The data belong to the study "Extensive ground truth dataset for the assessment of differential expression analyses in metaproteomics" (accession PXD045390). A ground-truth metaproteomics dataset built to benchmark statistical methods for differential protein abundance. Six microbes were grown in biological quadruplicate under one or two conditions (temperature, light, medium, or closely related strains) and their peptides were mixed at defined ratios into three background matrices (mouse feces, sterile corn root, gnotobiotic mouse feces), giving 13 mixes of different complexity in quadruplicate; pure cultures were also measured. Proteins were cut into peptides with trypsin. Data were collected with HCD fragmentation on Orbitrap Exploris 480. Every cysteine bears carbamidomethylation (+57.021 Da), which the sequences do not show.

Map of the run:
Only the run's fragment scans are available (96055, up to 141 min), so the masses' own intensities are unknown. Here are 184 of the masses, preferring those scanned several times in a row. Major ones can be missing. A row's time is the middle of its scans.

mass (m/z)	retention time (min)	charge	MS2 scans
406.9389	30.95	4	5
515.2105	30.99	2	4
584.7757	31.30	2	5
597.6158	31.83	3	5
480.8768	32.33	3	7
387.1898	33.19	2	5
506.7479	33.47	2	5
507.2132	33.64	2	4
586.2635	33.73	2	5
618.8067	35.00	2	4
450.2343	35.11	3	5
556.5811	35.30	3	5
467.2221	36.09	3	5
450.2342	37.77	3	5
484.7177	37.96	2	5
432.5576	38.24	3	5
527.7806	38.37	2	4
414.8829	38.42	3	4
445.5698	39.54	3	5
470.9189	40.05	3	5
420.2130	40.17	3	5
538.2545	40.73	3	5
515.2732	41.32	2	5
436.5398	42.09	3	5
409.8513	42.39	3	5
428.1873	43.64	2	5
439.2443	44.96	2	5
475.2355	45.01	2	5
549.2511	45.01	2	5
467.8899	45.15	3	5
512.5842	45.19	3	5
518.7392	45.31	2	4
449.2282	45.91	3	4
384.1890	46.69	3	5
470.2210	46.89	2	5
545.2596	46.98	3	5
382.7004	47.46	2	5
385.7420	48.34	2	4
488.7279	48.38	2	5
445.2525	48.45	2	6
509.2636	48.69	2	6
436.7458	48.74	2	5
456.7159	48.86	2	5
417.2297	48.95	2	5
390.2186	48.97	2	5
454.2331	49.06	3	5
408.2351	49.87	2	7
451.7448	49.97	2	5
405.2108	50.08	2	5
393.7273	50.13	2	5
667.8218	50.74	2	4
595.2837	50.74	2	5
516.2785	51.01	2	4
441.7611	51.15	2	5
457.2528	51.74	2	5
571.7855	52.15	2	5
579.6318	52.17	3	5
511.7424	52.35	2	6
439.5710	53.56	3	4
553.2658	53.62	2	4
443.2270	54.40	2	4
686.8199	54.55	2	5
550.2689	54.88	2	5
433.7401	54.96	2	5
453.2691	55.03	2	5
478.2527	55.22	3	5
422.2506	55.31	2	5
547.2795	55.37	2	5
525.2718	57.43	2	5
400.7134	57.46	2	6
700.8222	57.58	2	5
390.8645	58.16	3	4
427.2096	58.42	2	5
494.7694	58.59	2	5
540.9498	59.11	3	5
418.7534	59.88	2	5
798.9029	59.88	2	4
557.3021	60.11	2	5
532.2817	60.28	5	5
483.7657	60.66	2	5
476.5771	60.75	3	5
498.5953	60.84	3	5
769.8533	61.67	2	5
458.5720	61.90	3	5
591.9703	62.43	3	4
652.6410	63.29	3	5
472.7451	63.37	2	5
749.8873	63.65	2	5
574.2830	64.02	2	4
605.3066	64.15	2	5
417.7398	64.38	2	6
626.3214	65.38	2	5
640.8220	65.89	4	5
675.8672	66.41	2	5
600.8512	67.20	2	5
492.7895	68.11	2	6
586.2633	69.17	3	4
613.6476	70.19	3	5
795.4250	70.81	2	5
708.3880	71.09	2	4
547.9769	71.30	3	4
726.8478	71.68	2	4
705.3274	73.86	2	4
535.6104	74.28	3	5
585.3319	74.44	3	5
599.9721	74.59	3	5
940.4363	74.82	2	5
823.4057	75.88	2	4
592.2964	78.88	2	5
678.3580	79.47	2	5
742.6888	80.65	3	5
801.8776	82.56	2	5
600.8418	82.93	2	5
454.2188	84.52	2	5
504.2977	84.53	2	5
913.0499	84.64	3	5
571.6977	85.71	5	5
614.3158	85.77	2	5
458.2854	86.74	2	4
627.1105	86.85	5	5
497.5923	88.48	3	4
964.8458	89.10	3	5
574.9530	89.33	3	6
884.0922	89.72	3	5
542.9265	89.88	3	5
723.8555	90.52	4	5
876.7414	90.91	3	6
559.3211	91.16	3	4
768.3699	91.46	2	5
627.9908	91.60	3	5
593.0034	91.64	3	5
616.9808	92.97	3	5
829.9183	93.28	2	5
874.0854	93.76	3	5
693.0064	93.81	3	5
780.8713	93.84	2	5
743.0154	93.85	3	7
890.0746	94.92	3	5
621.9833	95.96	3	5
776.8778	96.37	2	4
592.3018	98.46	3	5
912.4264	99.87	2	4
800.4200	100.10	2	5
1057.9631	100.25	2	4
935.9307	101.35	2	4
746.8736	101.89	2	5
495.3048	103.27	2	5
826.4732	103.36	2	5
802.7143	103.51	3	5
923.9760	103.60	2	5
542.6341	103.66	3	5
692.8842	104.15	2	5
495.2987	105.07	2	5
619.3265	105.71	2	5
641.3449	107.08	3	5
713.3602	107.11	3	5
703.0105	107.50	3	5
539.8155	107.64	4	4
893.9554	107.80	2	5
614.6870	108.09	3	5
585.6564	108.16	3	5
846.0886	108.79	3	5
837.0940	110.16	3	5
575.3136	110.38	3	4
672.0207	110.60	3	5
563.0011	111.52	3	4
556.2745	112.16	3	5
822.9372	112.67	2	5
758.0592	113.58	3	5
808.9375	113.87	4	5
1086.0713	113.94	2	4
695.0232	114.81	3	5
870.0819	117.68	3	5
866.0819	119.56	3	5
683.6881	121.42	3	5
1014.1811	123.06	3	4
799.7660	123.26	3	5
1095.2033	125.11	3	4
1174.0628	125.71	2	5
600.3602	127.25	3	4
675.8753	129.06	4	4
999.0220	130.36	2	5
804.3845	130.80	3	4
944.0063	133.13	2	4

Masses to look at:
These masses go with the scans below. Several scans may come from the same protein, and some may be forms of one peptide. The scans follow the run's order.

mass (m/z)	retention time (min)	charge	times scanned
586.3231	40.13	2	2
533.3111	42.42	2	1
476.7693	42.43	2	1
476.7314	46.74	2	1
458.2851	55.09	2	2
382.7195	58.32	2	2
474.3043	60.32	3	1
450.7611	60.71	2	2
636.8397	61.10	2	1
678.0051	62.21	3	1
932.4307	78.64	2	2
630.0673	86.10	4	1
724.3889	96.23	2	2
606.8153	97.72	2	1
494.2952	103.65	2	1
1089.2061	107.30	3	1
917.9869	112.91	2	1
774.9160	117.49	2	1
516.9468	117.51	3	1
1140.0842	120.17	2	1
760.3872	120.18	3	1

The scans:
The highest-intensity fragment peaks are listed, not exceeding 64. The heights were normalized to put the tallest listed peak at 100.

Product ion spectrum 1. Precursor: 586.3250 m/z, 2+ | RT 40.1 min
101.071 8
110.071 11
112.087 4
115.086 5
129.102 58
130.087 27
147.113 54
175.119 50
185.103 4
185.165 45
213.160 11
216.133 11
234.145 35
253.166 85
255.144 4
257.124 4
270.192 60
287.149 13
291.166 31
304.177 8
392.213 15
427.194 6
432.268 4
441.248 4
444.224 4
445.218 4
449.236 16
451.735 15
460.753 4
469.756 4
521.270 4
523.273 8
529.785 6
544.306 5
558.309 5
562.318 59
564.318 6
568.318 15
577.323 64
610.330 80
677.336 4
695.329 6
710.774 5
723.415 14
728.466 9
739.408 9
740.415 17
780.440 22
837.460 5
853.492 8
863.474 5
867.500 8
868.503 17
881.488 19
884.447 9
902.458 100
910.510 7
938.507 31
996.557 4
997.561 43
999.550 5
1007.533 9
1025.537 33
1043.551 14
Fragment annotation: y1 at 147.113 | y2 at 234.145 | y3 at 291.166 | y4 at 392.213 | y5 at 449.236 | y6 at 562.318 | y10 at 902.458 | y10^2+ at 451.735 | y11^2+ at 529.785 | b2 at 270.192 | b6 at 610.330 | b7 at 723.415 | b8 at 780.440 | b9 at 881.488 | b9^2+ at 441.248 | b10 at 938.507 | b10^2+ at 469.756 | b11 at 1025.537 | y1-H2O at 129.102 | y1-NH3 at 130.087 | y2-H2O at 216.133 | y6-H2O at 544.306 | y10-H2O at 884.447 | y11-NH3^2+ at 521.270 | b2-NH3 at 253.166 | b9-H2O at 863.474 | b10-H2O^2+ at 460.753 | b11-H2O at 1007.533 | a9 at 853.492 | a10 at 910.510 | p-H2O^2+ at 577.323 | Imm-R-NH3 at 112.087
Putative IDs:
1. LRPGADLGTGSK	99%
Source protein: Bifunctional protein GlmU (glmU, Q1MGP8, Rhizobium johnstonii)

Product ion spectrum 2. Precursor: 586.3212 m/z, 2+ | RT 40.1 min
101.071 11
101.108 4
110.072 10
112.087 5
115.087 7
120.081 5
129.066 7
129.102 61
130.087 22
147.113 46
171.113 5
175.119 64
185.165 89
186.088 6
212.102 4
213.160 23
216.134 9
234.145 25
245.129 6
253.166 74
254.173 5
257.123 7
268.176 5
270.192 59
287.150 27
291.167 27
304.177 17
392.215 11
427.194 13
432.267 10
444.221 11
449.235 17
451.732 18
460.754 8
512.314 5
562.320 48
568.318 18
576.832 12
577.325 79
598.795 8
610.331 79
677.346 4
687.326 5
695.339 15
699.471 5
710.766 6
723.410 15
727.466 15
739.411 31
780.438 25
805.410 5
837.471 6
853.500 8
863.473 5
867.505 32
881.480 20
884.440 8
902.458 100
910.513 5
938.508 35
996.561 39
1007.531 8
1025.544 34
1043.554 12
Same precursor as scan 1 and at about the same time. The peaks in common include that scan's y1, y2, y3, y4, y5, y6, y10 and y10^2+.
Fragment annotation: y1 at 147.113 | y2 at 234.145 | y3 at 291.167 | y4 at 392.215 | y5 at 449.235 | y6 at 562.320 | y7 at 677.346 | y9 at 805.410 | y10 at 902.458 | y10^2+ at 451.732 | b2 at 270.192 | b6 at 610.331 | b7 at 723.410 | b8 at 780.438 | b9 at 881.480 | b10 at 938.508 | b11 at 1025.544 | y1-H2O at 129.102 | y1-NH3 at 130.087 | y2-H2O at 216.134 | y10-H2O at 884.440 | b2-NH3 at 253.166 | b9-H2O at 863.473 | b10-H2O^2+ at 460.754 | b11-H2O at 1007.531 | a10 at 910.513 | p-H2O^2+ at 577.325 | int. GA-CO at 101.071 | int. GA at 129.066 | int. LG at 171.113 | Imm-K at 101.108 | Imm-R-NH3 at 112.087
Putative IDs:
1. LRPGADLGTGSK	90%
Source protein: Bifunctional protein GlmU (glmU, Q1MGP8, Rhizobium johnstonii)

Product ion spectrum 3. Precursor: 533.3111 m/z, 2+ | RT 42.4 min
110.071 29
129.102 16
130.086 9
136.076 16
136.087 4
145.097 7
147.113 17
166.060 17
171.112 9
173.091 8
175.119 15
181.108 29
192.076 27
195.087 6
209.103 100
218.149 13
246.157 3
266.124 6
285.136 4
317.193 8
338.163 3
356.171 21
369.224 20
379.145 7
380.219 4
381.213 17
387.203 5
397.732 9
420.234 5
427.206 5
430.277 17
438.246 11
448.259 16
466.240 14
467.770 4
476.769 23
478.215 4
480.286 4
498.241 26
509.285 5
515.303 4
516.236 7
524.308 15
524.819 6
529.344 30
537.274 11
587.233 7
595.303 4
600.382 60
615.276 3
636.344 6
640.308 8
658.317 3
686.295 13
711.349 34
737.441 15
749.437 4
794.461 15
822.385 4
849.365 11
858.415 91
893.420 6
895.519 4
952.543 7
Fragment annotation: y1 at 175.119 | y2 at 246.157 | y3 at 317.193 | y4 at 430.277 | y5 at 529.344 | y6 at 600.382 | y7 at 737.441 | y7^2+ at 369.224 | y8 at 794.461 | y8^2+ at 397.732 | y9^2+ at 448.259 | y10^2+ at 476.769 | b2 at 171.112 | b5 at 466.240 | b6 at 537.274 | b7 at 636.344 | b8 at 749.437 | a5 at 438.246 | a6 at 509.285 | p-H2O^2+ at 524.308 | int. GHA at 266.124 | Imm-H at 110.071
Putative IDs:
1. LGTGHAVLAAR	99%
Source protein: Bifunctional protein GlmU (glmU, Q1MGP8, Rhizobium johnstonii)

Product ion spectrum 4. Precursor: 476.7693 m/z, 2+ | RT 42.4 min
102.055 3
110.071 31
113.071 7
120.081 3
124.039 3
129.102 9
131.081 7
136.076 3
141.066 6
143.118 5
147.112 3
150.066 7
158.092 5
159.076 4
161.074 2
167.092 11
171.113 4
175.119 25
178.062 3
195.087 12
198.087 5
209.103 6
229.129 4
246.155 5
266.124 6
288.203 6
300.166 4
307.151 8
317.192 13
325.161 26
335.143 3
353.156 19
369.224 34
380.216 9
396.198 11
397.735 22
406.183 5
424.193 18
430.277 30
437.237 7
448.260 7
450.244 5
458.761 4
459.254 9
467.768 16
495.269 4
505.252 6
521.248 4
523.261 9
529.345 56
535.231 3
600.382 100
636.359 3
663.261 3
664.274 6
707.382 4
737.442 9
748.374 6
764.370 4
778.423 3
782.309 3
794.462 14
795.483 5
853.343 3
Against scan 3, the neutral mass is about 113.08 Da lighter. Shared peaks include scan 3's y4, y5, y6, y7, y7^2+, y8, y8^2+ and y9^2+. Shifted by that mass: that scan's b5 to 353.156 (b4 here), b6 to 424.193 (b5 here), b7 to 523.261 (b6 here).
Fragment annotation: y1 at 175.119 | y2 at 246.155 | y3 at 317.192 | y4 at 430.277 | y5 at 529.345 | y6 at 600.382 | y7 at 737.442 | y7^2+ at 369.224 | y8 at 794.462 | y8^2+ at 397.735 | y9^2+ at 448.260 | b2 at 159.076 | b4 at 353.156 | b5 at 424.193 | b6 at 523.261 | b8 at 707.382 | b9 at 778.423 | y1-NH3 at 158.092 | y2-NH3 at 229.129 | y3-NH3 at 300.166 | b2-H2O at 141.066 | b3-H2O at 198.087 | b4-H2O at 335.143 | b5-H2O at 406.183 | b6-H2O at 505.252 | a2 at 131.081 | a4 at 325.161 | a5 at 396.198 | a6 at 495.269 | p-H2O^2+ at 467.768 | int. AV-CO at 143.118 | int. GH-CO at 167.092 | int. AV at 171.113 | int. GH at 195.087 | int. HA at 209.103 | int. GHA at 266.124 | Imm-H at 110.071
Putative IDs:
1. GTGHAVLAAR	99%
Source protein: Bifunctional protein GlmU (glmU, Q1MGP8, Rhizobium johnstonii)

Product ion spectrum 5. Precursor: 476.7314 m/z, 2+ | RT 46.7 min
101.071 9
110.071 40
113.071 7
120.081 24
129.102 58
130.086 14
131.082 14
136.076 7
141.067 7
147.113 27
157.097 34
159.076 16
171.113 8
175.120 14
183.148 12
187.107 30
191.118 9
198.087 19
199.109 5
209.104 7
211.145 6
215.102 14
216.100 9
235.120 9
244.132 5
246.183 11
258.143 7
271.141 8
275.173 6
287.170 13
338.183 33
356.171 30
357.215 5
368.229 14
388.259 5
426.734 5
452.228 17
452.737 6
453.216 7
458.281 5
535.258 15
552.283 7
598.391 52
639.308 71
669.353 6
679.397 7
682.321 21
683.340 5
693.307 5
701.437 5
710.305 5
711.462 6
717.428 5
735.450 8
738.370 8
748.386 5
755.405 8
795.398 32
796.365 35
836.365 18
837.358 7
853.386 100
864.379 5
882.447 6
Fragment annotation: y1 at 147.113 | y2 at 246.183 | y4 at 535.258 | y5 at 682.321 | y6 at 796.365 | y7 at 853.386 | b2 at 157.097 | b3 at 271.141 | y1-NH3 at 130.086 | y3-H2O at 357.215 | y7-NH3 at 836.365 | a2 at 129.102 | Imm-F at 120.081
Putative IDs:
1. VGNFCEVK	99%
Source protein: Bifunctional protein GlmU (glmU, Q1MGP8, Rhizobium johnstonii)
Further peaks fit a co-eluting peptide: FAHPLLQK (2+, m/z 477.28): y2 at 275.173 | b3 at 356.171 | y5 at 598.391 | b6 at 679.397 | y6 at 735.450

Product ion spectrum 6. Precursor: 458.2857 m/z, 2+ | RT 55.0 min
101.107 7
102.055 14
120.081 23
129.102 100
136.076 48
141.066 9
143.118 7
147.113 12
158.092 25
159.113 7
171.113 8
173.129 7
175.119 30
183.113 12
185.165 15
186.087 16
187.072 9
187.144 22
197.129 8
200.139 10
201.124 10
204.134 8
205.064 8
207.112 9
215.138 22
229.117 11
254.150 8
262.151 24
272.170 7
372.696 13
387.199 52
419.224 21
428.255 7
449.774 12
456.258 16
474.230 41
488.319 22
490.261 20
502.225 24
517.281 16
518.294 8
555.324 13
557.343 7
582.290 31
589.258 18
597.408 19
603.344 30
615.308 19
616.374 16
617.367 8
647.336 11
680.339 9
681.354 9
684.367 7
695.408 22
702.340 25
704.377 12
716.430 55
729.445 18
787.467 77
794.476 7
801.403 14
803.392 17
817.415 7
Fragment annotation: y1 at 175.119 | y2 at 262.151 | y4 at 488.319 | y5 at 603.344 | y6 at 716.430 | y7 at 787.467 | b2 at 200.139 | b4 at 428.255 | y1-NH3 at 158.092 | b2-NH3 at 183.113 | a1 at 101.107 | p-NH3^2+ at 449.774
Putative IDs:
1. KALDLLSR	99%
Source protein: Bifunctional protein GlmU (glmU, Q1MGP8, Rhizobium johnstonii)
Further peaks fit a co-eluting peptide: RDAIVESITGQGK (3+, m/z 458.58): y1 at 147.113 | y2 at 204.134 | b4 at 456.258 | y5 at 490.261 | b5 at 555.324 | b6 at 684.367

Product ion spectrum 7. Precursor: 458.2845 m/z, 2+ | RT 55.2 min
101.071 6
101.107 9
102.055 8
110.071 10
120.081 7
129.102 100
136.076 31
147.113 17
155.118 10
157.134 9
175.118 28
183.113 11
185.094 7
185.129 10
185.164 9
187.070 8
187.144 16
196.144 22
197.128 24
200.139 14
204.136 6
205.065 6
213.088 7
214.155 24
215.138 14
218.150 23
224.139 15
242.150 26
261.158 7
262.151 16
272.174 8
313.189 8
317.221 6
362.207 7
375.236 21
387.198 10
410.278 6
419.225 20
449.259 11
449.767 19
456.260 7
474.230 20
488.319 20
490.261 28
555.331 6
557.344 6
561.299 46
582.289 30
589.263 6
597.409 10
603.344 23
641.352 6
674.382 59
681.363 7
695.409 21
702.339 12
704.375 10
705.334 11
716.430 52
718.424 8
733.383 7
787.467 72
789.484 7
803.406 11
Same precursor as scan 6 and at about the same time. Shared peaks include that scan's b2, y1, y2, y4, y5, y6 and y7.
Fragment annotation: y1 at 175.118 | y2 at 262.151 | y3 at 375.236 | y4 at 488.319 | y5 at 603.344 | y6 at 716.430 | y7 at 787.467 | b2 at 200.139 | b2-NH3 at 183.113 | a1 at 101.107 | p-NH3^2+ at 449.767
Putative IDs:
1. KALDLLSR	99%
Source protein: Bifunctional protein GlmU (glmU, Q1MGP8, Rhizobium johnstonii)

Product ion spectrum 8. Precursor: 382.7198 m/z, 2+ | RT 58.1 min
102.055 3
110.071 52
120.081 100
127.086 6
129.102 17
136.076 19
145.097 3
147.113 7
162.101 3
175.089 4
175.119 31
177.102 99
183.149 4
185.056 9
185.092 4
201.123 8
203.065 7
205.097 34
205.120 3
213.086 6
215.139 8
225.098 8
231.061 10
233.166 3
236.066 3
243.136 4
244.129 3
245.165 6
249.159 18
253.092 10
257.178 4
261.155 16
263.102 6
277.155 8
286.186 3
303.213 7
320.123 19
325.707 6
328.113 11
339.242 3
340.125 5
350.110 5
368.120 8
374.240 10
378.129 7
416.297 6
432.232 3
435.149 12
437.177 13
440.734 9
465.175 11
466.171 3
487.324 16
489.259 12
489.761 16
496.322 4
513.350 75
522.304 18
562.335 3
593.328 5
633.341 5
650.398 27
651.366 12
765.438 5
Fragment annotation: nothing assigned
Putative IDs: unknown
Part of the spectrum fits: GFDDLPDDHPLKR (4+, m/z 381.94): y1 at 175.119 | b2 at 205.097 | y2 at 303.213 | b3 at 320.123 | y3 at 416.297 | b4 at 435.149 | y4 at 513.350 | y6 at 765.438

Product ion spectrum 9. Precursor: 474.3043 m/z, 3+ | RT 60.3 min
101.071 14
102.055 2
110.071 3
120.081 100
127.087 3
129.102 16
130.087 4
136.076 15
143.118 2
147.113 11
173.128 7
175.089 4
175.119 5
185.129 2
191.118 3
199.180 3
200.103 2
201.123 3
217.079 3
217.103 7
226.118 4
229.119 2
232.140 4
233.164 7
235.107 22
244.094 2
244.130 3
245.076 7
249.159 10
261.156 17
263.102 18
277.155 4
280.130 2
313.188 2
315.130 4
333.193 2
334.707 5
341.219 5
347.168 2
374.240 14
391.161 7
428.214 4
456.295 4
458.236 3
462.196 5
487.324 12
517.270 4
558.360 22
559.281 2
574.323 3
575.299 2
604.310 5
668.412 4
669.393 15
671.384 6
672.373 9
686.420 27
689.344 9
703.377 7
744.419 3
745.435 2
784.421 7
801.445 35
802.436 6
Fragment annotation: nothing assigned
Putative IDs: no reliable match
Part of the spectrum fits: FDQALLNK (2+, m/z 474.76): y1 at 147.113 | y2 at 261.156 | b2 at 263.102 | y3 at 374.240 | b3 at 391.161 | b4 at 462.196 | y4 at 487.324 | y5 at 558.360 | y6 at 686.420 | y7 at 801.445

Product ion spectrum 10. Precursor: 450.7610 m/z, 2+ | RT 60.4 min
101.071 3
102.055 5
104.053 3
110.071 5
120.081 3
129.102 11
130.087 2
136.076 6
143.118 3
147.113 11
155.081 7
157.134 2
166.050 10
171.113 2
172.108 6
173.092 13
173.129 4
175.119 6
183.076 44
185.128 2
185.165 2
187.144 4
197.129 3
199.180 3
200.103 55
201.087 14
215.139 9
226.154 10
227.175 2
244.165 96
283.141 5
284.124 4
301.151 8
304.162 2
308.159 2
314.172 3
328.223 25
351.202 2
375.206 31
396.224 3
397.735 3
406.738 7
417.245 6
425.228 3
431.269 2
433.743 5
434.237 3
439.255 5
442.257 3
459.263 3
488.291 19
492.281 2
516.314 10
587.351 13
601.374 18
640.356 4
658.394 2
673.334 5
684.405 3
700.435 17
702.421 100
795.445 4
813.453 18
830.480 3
Fragment annotation: y1 at 175.119 | y2 at 304.162 | y3 at 417.245 | y4 at 516.314 | y5 at 587.351 | y6 at 700.435 | b2 at 201.087 | b3 at 314.172 | b2-H2O at 183.076 | a2 at 173.092 | Imm-E at 102.055
Putative IDs:
1. AELAVIER	99%
Source protein: Bifunctional protein GlmU (glmU, Q1MGP8, Rhizobium johnstonii)
Further peaks fit a co-eluting peptide: AQTLLMPK (2+, m/z 451.26): y1 at 147.113 | b2 at 200.103 | y2 at 244.165 | b3 at 301.151 | y3 at 375.206 | y4 at 488.291 | y5 at 601.374 | y6 at 702.421 | y7 at 830.480

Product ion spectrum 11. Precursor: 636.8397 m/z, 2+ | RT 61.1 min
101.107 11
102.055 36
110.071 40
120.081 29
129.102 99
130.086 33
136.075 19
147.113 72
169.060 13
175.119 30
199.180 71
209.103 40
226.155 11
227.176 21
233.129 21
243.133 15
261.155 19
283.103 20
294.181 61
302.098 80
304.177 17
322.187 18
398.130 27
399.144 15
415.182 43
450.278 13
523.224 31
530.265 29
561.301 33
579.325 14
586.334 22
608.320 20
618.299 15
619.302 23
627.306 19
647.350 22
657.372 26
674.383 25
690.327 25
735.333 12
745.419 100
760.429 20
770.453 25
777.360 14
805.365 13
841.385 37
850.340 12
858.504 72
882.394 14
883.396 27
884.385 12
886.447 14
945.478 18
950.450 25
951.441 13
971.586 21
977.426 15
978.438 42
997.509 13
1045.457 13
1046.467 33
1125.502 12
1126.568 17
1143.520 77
Fragment annotation: y1 at 147.113 | y4 at 561.301 | y5 at 674.383 | y6 at 745.419 | y7 at 858.504 | y8 at 971.586 | y10^2+ at 579.325 | b3 at 302.098 | b4 at 415.182 | b10 at 1126.568 | y1-H2O at 129.102 | y1-NH3 at 130.086 | Imm-K at 101.107 | Imm-E at 102.055
Putative IDs:
1. DGELIAIREEK	99%
Source protein: Bifunctional protein GlmU (glmU, Q1MGP8, Rhizobium johnstonii)

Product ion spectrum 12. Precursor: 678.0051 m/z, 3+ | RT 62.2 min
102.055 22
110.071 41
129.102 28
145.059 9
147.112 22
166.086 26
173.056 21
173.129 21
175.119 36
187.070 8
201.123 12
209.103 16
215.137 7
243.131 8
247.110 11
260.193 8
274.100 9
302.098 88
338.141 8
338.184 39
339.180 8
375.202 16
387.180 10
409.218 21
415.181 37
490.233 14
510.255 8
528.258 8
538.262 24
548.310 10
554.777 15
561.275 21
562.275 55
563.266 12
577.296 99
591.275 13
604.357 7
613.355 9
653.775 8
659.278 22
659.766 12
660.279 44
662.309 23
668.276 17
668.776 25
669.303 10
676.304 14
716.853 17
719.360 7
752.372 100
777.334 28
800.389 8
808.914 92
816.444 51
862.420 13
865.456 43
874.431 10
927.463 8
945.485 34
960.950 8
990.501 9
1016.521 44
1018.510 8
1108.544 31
Fragment annotation: y1 at 175.119 | y3 at 375.202 | y5 at 591.275 | y6 at 662.309 | y7 at 777.334 | y12^2+ at 716.853 | y13^2+ at 752.372 | y14^2+ at 808.914 | y15^2+ at 865.456 | b2 at 173.056 | b3 at 302.098 | b4 at 415.181 | b5-H2O at 510.255 | a2 at 145.059 | a3 at 274.100 | int. GE at 187.070 | Imm-E at 102.055
Putative IDs:
1. DGELIAIREEKDATDAER picked at isotope +1	99%
Source protein: Bifunctional protein GlmU (glmU, Q1MGP8, Rhizobium johnstonii)

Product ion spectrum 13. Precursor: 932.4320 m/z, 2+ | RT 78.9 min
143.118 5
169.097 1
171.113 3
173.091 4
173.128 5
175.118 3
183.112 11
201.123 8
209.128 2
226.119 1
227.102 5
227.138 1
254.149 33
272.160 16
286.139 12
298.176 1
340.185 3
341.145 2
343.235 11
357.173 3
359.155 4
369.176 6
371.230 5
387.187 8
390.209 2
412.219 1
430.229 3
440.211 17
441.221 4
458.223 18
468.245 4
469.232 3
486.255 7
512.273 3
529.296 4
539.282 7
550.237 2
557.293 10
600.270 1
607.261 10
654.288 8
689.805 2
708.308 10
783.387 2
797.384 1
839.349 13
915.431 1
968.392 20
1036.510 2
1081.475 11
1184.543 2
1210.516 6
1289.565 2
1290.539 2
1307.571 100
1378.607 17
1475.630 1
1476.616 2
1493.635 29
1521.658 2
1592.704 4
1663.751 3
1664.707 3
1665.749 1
Fragment annotation: y1 at 175.118 | y3 at 390.209 | y4 at 550.237 | y5 at 607.261 | y6 at 708.308 | y7 at 839.349 | y8 at 968.392 | y9 at 1081.475 | y10 at 1210.516 | y11 at 1307.571 | y11^2+ at 654.288 | y12 at 1378.607 | y12^2+ at 689.805 | y13 at 1493.635 | y14 at 1592.704 | y15 at 1663.751 | b2 at 201.123 | b3 at 272.160 | b4 at 371.230 | b5 at 486.255 | b6 at 557.293 | b8 at 783.387 | y11-H2O at 1289.565 | y11-NH3 at 1290.539 | y13-H2O at 1475.630 | y13-NH3 at 1476.616 | b2-H2O at 183.112 | b3-H2O at 254.149 | b5-H2O at 468.245 | b6-H2O at 539.282 | a2 at 173.128 | a4 at 343.235 | a6 at 529.296 | int. AV-CO at 143.118 | int. AP at 169.097 | int. AV at 171.113 | int. TA at 173.091 | int. PE at 227.102 | int. AVD at 286.139 | int. PEI at 340.185 | int. TAVD at 387.187 | int. PEIE at 469.232 | int. PEIEM at 600.270
Putative IDs:
1. VTAVDAPEIEMTGCNTR	99%
Source protein: Bifunctional protein GlmU (glmU, Q1MGP8, Rhizobium johnstonii)

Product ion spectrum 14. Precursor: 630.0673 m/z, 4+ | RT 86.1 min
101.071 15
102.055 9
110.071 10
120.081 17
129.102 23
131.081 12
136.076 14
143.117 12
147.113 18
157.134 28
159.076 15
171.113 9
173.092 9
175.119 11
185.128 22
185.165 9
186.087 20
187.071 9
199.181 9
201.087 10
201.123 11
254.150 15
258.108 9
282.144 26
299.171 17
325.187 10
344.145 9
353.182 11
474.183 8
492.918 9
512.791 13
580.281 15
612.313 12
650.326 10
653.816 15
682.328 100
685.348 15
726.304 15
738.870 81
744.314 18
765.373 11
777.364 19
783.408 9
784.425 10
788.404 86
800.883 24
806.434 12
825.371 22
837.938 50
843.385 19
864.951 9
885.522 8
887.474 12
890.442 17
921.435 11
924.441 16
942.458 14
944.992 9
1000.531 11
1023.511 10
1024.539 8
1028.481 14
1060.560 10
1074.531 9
Fragment annotation: y1 at 175.119 | y6 at 650.326 | y7 at 806.434 | y10^2+ at 580.281 | y11^2+ at 653.816 | y12^2+ at 682.328 | y13^2+ at 738.870 | y13^3+ at 492.918 | y14^2+ at 788.404 | y15^2+ at 837.938 | y16^2+ at 887.474 | y17^2+ at 944.992 | y20^2+ at 1074.531 | b2 at 186.087 | b3 at 299.171 | b8 at 744.314 | b9 at 843.385 | b10 at 942.458 | b3-NH3 at 282.144 | b4-NH3 at 353.182 | b8-H2O at 726.304 | b9-H2O at 825.371 | b10-H2O at 924.441 | b11-H2O at 1023.511 | a1 at 101.071 | int. TG-CO at 131.081 | int. GL-CO at 143.117 | int. LA-CO at 157.134 | int. TG at 159.076 | int. GL at 171.113 | int. LA at 185.128 | int. AD at 187.071 | Imm-H at 110.071 | Imm-F at 120.081 | Imm-Y at 136.076
Putative IDs:
1. QGLADGSDVVVIGFHTDRPTGYGR	99%
Source protein: Bifunctional protein GlmU (glmU, Q1MGP8, Rhizobium johnstonii)

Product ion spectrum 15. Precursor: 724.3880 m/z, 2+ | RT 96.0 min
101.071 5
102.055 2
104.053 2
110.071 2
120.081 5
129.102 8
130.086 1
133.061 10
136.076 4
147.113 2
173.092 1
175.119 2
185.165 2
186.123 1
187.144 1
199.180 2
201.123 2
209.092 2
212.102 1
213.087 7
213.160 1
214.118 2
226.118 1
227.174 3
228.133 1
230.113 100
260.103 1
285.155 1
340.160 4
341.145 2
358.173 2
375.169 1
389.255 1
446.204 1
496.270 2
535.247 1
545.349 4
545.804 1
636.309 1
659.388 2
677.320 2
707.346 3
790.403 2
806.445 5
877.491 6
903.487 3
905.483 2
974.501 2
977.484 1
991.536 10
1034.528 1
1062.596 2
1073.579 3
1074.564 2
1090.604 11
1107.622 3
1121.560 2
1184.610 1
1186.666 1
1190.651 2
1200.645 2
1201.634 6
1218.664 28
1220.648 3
Fragment annotation: y1 at 175.119 | y5 at 535.247 | y7 at 677.320 | y8 at 790.403 | y9 at 903.487 | y11 at 1073.579 | y12 at 1186.666 | b3 at 375.169 | b4 at 446.204
Putative IDs:
1. TCLAVILAAGDSTR	90%
Source protein: Bifunctional protein GlmU (glmU, Q1MGP8, Rhizobium johnstonii)

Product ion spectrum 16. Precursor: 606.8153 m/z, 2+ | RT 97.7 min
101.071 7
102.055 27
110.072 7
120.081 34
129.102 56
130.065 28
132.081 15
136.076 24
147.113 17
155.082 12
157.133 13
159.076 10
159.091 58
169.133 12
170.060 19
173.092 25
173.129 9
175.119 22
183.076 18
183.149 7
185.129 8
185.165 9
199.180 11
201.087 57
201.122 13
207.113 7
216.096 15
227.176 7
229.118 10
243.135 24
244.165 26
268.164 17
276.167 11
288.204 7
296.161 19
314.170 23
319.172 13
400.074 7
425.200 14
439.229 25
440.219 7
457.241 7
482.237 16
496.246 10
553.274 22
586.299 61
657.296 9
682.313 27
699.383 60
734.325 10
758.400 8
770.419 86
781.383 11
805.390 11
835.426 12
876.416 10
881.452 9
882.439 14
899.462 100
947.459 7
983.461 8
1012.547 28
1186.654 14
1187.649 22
Fragment annotation: y1 at 175.119 | y2 at 276.167 | y3 at 439.229 | y4 at 586.299 | y5 at 699.383 | y6 at 770.419 | y7 at 899.462 | y8 at 1012.547 | b2 at 201.087 | b3 at 314.170 | y7-H2O at 881.452 | y7-NH3 at 882.439 | b2-H2O at 183.076 | b3-H2O at 296.161 | b4-H2O at 425.200 | a1 at 102.055 | a2 at 173.092 | int. AI-CO at 157.133 | int. AI at 185.129 | int. IE at 243.135 | Imm-F at 120.081 | Imm-Y at 136.076
Putative IDs:
1. EAIEALFYTR	99%
Source protein: Flagellar synthesis related protein (flaF, Q1MLC8, Rhizobium johnstonii)

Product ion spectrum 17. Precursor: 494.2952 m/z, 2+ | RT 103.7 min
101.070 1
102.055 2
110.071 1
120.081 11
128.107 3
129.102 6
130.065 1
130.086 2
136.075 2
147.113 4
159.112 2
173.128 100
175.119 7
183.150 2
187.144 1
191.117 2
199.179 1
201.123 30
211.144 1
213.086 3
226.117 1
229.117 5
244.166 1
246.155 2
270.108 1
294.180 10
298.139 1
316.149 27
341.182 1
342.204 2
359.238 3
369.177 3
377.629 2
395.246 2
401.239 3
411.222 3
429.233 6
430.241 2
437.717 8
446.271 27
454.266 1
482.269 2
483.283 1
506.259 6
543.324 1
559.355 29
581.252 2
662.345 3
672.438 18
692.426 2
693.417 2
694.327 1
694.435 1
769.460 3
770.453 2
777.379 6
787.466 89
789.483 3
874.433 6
Fragment annotation: y1 at 175.119 | y2 at 246.155 | y3 at 359.238 | y4 at 446.271 | y5 at 559.355 | y6 at 672.438 | y7 at 787.466 | b2 at 201.123 | b3 at 316.149 | b4 at 429.233 | y7-H2O at 769.460 | b3-H2O at 298.139 | b4-H2O at 411.222 | a2 at 173.128 | a4 at 401.239 | int. ID at 229.117 | int. IDL at 342.204
Putative IDs:
1. SIDLLSLAR	99%
Source protein: Flagellar synthesis related protein (flaF, Q1MLC8, Rhizobium johnstonii)

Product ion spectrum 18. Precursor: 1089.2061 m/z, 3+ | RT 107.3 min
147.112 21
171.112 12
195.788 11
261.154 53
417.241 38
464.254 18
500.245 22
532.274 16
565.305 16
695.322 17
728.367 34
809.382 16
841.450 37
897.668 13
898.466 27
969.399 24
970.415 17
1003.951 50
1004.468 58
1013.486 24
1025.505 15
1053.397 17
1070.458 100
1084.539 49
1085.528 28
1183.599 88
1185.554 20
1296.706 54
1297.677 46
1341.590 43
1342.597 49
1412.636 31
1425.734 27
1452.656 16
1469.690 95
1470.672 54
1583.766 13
Fragment annotation: y1 at 147.112 | y2 at 261.154 | y4 at 417.241 | y5 at 532.274 | y6 at 695.322 | y7 at 809.382 | y8 at 969.399 | y9 at 1070.458 | y12 at 1341.590 | y13 at 1412.636 | y14 at 1469.690 | b4 at 464.254 | b5 at 565.305 | b6 at 728.367 | b7 at 841.450 | b8 at 898.466 | b9 at 1013.486 | b10 at 1084.539 | b11 at 1183.599 | b12 at 1296.706 | y14-NH3 at 1452.656 | int. IG at 171.112 | y12 isotope at 1342.597
Putative IDs:
1. VNHLTYIGDAVIGAGSNIGAGTITCNYDGVNK picked at isotope +1	95%
Source protein: Bifunctional protein GlmU (glmU, Q1MGP8, Rhizobium johnstonii)

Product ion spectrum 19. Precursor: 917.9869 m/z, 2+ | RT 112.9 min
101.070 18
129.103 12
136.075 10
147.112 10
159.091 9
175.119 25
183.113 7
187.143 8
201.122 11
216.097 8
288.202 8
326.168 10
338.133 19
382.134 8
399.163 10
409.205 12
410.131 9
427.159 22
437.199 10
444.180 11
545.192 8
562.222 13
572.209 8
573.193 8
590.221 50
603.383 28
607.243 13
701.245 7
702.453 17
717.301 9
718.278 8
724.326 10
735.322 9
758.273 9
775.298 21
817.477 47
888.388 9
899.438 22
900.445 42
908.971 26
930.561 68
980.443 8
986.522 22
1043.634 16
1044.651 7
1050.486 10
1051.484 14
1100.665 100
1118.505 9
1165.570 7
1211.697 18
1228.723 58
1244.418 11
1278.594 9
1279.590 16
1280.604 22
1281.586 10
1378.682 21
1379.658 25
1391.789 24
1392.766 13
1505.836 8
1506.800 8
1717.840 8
Fragment annotation: y1 at 175.119 | y2 at 288.202 | y5 at 603.383 | y6 at 702.453 | y7 at 817.477 | y8 at 930.561 | y9 at 1043.634 | y10 at 1100.665 | y11 at 1228.723 | y12 at 1391.789 | y13 at 1505.836 | b2 at 216.097 | b4 at 444.180 | b5 at 607.243 | y11-NH3 at 1211.697 | b4-NH3 at 427.159 | b5-NH3 at 590.221 | b6-H2O at 717.301 | b6-NH3 at 718.278 | b7-NH3 at 775.298 | b8-NH3 at 888.388 | a1 at 101.070 | p-H2O^2+ at 908.971 | int. VT-H2O at 183.113 | int. VT at 201.122 | Imm-Y at 136.075
Putative IDs:
1. QSNNYQGIIDVTTIIR	99%
Source protein: Flagellar synthesis related protein (flaF, Q1MLC8, Rhizobium johnstonii)

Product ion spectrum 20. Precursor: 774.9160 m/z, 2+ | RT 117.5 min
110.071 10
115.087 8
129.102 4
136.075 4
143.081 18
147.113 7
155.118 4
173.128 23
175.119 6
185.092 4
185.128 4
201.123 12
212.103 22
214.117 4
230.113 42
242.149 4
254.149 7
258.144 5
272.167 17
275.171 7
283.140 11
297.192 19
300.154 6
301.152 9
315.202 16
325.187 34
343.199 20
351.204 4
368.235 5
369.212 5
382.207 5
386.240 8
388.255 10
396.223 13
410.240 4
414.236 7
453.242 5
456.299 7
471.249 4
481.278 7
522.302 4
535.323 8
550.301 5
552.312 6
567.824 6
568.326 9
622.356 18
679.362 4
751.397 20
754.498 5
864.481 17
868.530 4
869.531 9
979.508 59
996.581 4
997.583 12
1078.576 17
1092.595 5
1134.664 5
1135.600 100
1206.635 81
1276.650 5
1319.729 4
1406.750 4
Fragment annotation: y1 at 147.113 | y2 at 275.171 | y3 at 388.255 | y4 at 535.323 | y5 at 622.356 | y6 at 751.397 | y7 at 864.481 | y8 at 979.508 | y9 at 1078.576 | y10 at 1135.600 | y11 at 1206.635 | y12 at 1319.729 | y13 at 1406.750 | b2 at 143.081 | b3 at 230.113 | b4 at 343.199 | b5 at 414.236 | y1-H2O at 129.102 | y2-NH3 at 258.144 | b3-H2O at 212.103 | b4-H2O at 325.187 | b5-H2O at 396.223 | b6-H2O at 453.242 | b7-H2O at 552.312 | a2 at 115.087 | a4 at 315.202 | a5 at 386.240 | int. SI-CO at 173.128 | int. IA at 185.128 | int. SI at 201.123 | int. LQ at 242.149
Putative IDs:
1. AASIAGVDIESFLQK	99%
Source protein: Bifunctional protein GlmU (glmU, Q1MGP8, Rhizobium johnstonii)

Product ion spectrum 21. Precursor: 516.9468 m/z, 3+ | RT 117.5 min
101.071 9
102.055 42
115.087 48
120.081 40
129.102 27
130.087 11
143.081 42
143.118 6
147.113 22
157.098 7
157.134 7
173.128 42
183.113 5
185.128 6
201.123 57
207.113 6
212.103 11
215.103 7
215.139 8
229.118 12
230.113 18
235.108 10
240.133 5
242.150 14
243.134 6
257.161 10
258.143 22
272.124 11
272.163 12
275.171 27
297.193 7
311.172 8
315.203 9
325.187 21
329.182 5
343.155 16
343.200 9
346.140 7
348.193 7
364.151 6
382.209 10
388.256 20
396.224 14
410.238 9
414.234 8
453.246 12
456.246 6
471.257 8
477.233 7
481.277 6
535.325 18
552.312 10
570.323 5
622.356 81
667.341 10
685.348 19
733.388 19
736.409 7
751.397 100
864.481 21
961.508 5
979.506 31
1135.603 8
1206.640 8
Same neutral mass as scan 20, at another charge and at about the same time. Recurring here: scan 20's y3, y4, y5, y6, y7, y8, y10 and y11.
Fragment annotation: y1 at 147.113 | y2 at 275.171 | y3 at 388.256 | y4 at 535.325 | y5 at 622.356 | y6 at 751.397 | y7 at 864.481 | y8 at 979.506 | y10 at 1135.603 | y11 at 1206.640 | b2 at 143.081 | b3 at 230.113 | b4 at 343.200 | b5 at 414.234 | b6 at 471.257 | b7 at 570.323 | b8 at 685.348 | y1-H2O at 129.102 | y1-NH3 at 130.087 | y2-H2O at 257.161 | y2-NH3 at 258.143 | y6-H2O at 733.388 | y8-H2O at 961.508 | b3-H2O at 212.103 | b4-H2O at 325.187 | b5-H2O at 396.224 | b6-H2O at 453.246 | b7-H2O at 552.312 | b8-H2O at 667.341 | a2 at 115.087 | a4 at 315.203 | int. GV at 157.098 | int. IA-CO at 157.134 | int. SI-CO at 173.128 | int. SI-H2O at 183.113 | int. IA at 185.128 | int. SI at 201.123 | int. SF-CO at 207.113 | int. VD at 215.103 | int. IE-CO at 215.139 | int. DI at 229.118 | int. SF at 235.108 | int. LQ at 242.150 | int. IE at 243.134 | int. GVD at 272.124 | int. SIAG at 329.182 | int. ESF-H2O at 346.140 | int. SFL at 348.193 | int. ESF at 364.151 | int. IESF at 477.233 | Imm-Q at 101.071 | Imm-E at 102.055 | Imm-F at 120.081
Putative IDs:
1. AASIAGVDIESFLQK	99%
Source protein: Bifunctional protein GlmU (glmU, Q1MGP8, Rhizobium johnstonii)

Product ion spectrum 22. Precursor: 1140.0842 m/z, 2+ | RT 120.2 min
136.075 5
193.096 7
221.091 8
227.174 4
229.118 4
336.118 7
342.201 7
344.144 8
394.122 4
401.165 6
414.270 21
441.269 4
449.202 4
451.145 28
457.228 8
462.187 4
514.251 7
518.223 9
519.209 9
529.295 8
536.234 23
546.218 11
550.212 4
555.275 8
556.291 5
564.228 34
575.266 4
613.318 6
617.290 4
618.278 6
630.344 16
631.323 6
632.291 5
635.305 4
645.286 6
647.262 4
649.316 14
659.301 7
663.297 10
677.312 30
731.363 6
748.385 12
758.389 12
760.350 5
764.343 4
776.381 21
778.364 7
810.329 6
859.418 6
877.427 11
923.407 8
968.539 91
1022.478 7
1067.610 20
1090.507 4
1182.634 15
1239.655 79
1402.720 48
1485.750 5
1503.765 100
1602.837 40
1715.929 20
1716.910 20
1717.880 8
Fragment annotation: y4 at 414.270 | y5 at 529.295 | y6 at 630.344 | y9 at 968.539 | y10 at 1067.610 | y11 at 1182.634 | y12 at 1239.655 | y13 at 1402.720 | y14 at 1503.765 | y15 at 1602.837 | y16 at 1715.929 | b2 at 221.091 | b3 at 336.118 | b4 at 451.145 | b5 at 564.228 | b6 at 677.312 | b7 at 776.381 | b8 at 877.427 | y6-NH3 at 613.318 | y14-H2O at 1485.750 | b5-H2O at 546.218 | b6-H2O at 659.301 | b8-H2O at 859.418 | b9-H2O at 1022.478 | a2 at 193.096 | a5 at 536.234 | a6 at 649.316 | a7 at 748.385 | int. IL at 227.174 | int. DI at 229.118 | int. DIL at 342.201 | int. DDI at 344.144 | int. YDD at 394.122 | int. DILV at 441.269 | int. DDIL at 457.228 | int. PLQTD at 555.275 | Imm-Y at 136.075
Putative IDs:
1. GYDDILVTYGDVPLQTDGPLK	90%
Source protein: Bifunctional protein GlmU (glmU, Q1MGP8, Rhizobium johnstonii)

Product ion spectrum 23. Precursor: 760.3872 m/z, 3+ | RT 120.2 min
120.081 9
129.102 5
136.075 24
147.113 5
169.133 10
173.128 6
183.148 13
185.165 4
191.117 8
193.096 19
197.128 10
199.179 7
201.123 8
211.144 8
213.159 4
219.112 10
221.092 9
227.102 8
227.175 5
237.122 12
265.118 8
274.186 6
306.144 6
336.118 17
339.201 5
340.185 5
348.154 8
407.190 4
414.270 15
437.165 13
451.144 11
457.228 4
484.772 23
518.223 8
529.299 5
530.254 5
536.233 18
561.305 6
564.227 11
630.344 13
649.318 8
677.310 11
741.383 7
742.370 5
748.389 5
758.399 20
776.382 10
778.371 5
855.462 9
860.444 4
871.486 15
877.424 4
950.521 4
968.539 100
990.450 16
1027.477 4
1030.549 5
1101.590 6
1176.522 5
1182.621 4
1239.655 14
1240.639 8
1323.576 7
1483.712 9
The same neutral mass as scan 22, in a different charge state and at about the same time. Recurring here: that scan's b6, b7, b8, y4, y5, y6, y9 and y12.
Fragment annotation: y1 at 147.113 | y4 at 414.270 | y5 at 529.299 | y6 at 630.344 | y7 at 758.399 | y8 at 871.486 | y9 at 968.539 | y9^2+ at 484.772 | y12 at 1239.655 | b2 at 221.092 | b3 at 336.118 | b4 at 451.144 | b5 at 564.227 | b6 at 677.310 | b7 at 776.382 | b8 at 877.424 | y1-H2O at 129.102 | y9-H2O at 950.521 | a2 at 193.096 | a5 at 536.233 | a6 at 649.318 | a7 at 748.389 | int. VP-CO at 169.133 | int. VT-CO at 173.128 | int. PL-CO at 183.148 | int. LV-CO at 185.165 | int. VP at 197.128 | int. IL-CO at 199.179 | int. VT at 201.123 | int. PL at 211.144 | int. LV at 213.159 | int. IL at 227.175 | int. TY-CO at 237.122 | int. TY at 265.118 | int. PLQ at 339.201 | int. TYGD at 437.165 | int. DDIL at 457.228 | Imm-Y at 136.075
Putative IDs:
1. GYDDILVTYGDVPLQTDGPLK	99%
Source protein: Bifunctional protein GlmU (glmU, Q1MGP8, Rhizobium johnstonii)

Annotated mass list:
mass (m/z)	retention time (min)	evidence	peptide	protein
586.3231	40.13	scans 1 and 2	LRPGADLGTGSK	glmU
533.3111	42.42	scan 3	LGTGHAVLAAR	glmU
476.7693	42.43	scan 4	GTGHAVLAAR	glmU
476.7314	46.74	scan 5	VGNFCEVK	glmU
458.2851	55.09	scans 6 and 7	KALDLLSR	glmU
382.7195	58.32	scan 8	unknown	-
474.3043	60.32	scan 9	unknown	-
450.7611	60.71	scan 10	AELAVIER	glmU
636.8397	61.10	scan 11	DGELIAIREEK	glmU
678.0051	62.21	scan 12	DGELIAIREEKDATDAER picked at isotope +1	glmU
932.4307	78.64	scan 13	VTAVDAPEIEMTGCNTR	glmU
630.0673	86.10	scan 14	QGLADGSDVVVIGFHTDRPTGYGR	glmU
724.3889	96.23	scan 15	TCLAVILAAGDSTR	glmU
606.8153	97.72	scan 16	EAIEALFYTR	flaF
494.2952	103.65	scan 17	SIDLLSLAR	flaF
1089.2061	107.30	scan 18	VNHLTYIGDAVIGAGSNIGAGTITCNYDGVNK picked at isotope +1	glmU
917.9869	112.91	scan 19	QSNNYQGIIDVTTIIR	flaF
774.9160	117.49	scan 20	AASIAGVDIESFLQK	glmU
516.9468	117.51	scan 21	AASIAGVDIESFLQK	glmU
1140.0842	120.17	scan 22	GYDDILVTYGDVPLQTDGPLK	glmU
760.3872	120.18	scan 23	GYDDILVTYGDVPLQTDGPLK	glmU

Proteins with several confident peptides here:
- Scans 1, 2, 3, 4, 5, 6, 7, 10, 11, 12, 13, 14, 15, 18, 20, 21, 22 and 23: 14 peptides of Bifunctional protein GlmU (glmU, Q1MGP8, Rhizobium johnstonii). These scans cover residues 4-17, 64-78, 81-91, 97-117, 121-144, 149-166, 182-189, 215-239, 317-336 and 346-377 of its 453 residues.
- Scans 16, 17 and 19: 3 peptides of Flagellar synthesis related protein (flaF, Q1MLC8, Rhizobium johnstonii). These scans cover residues 28-36, 44-53 and 96-111 of its 115 residues.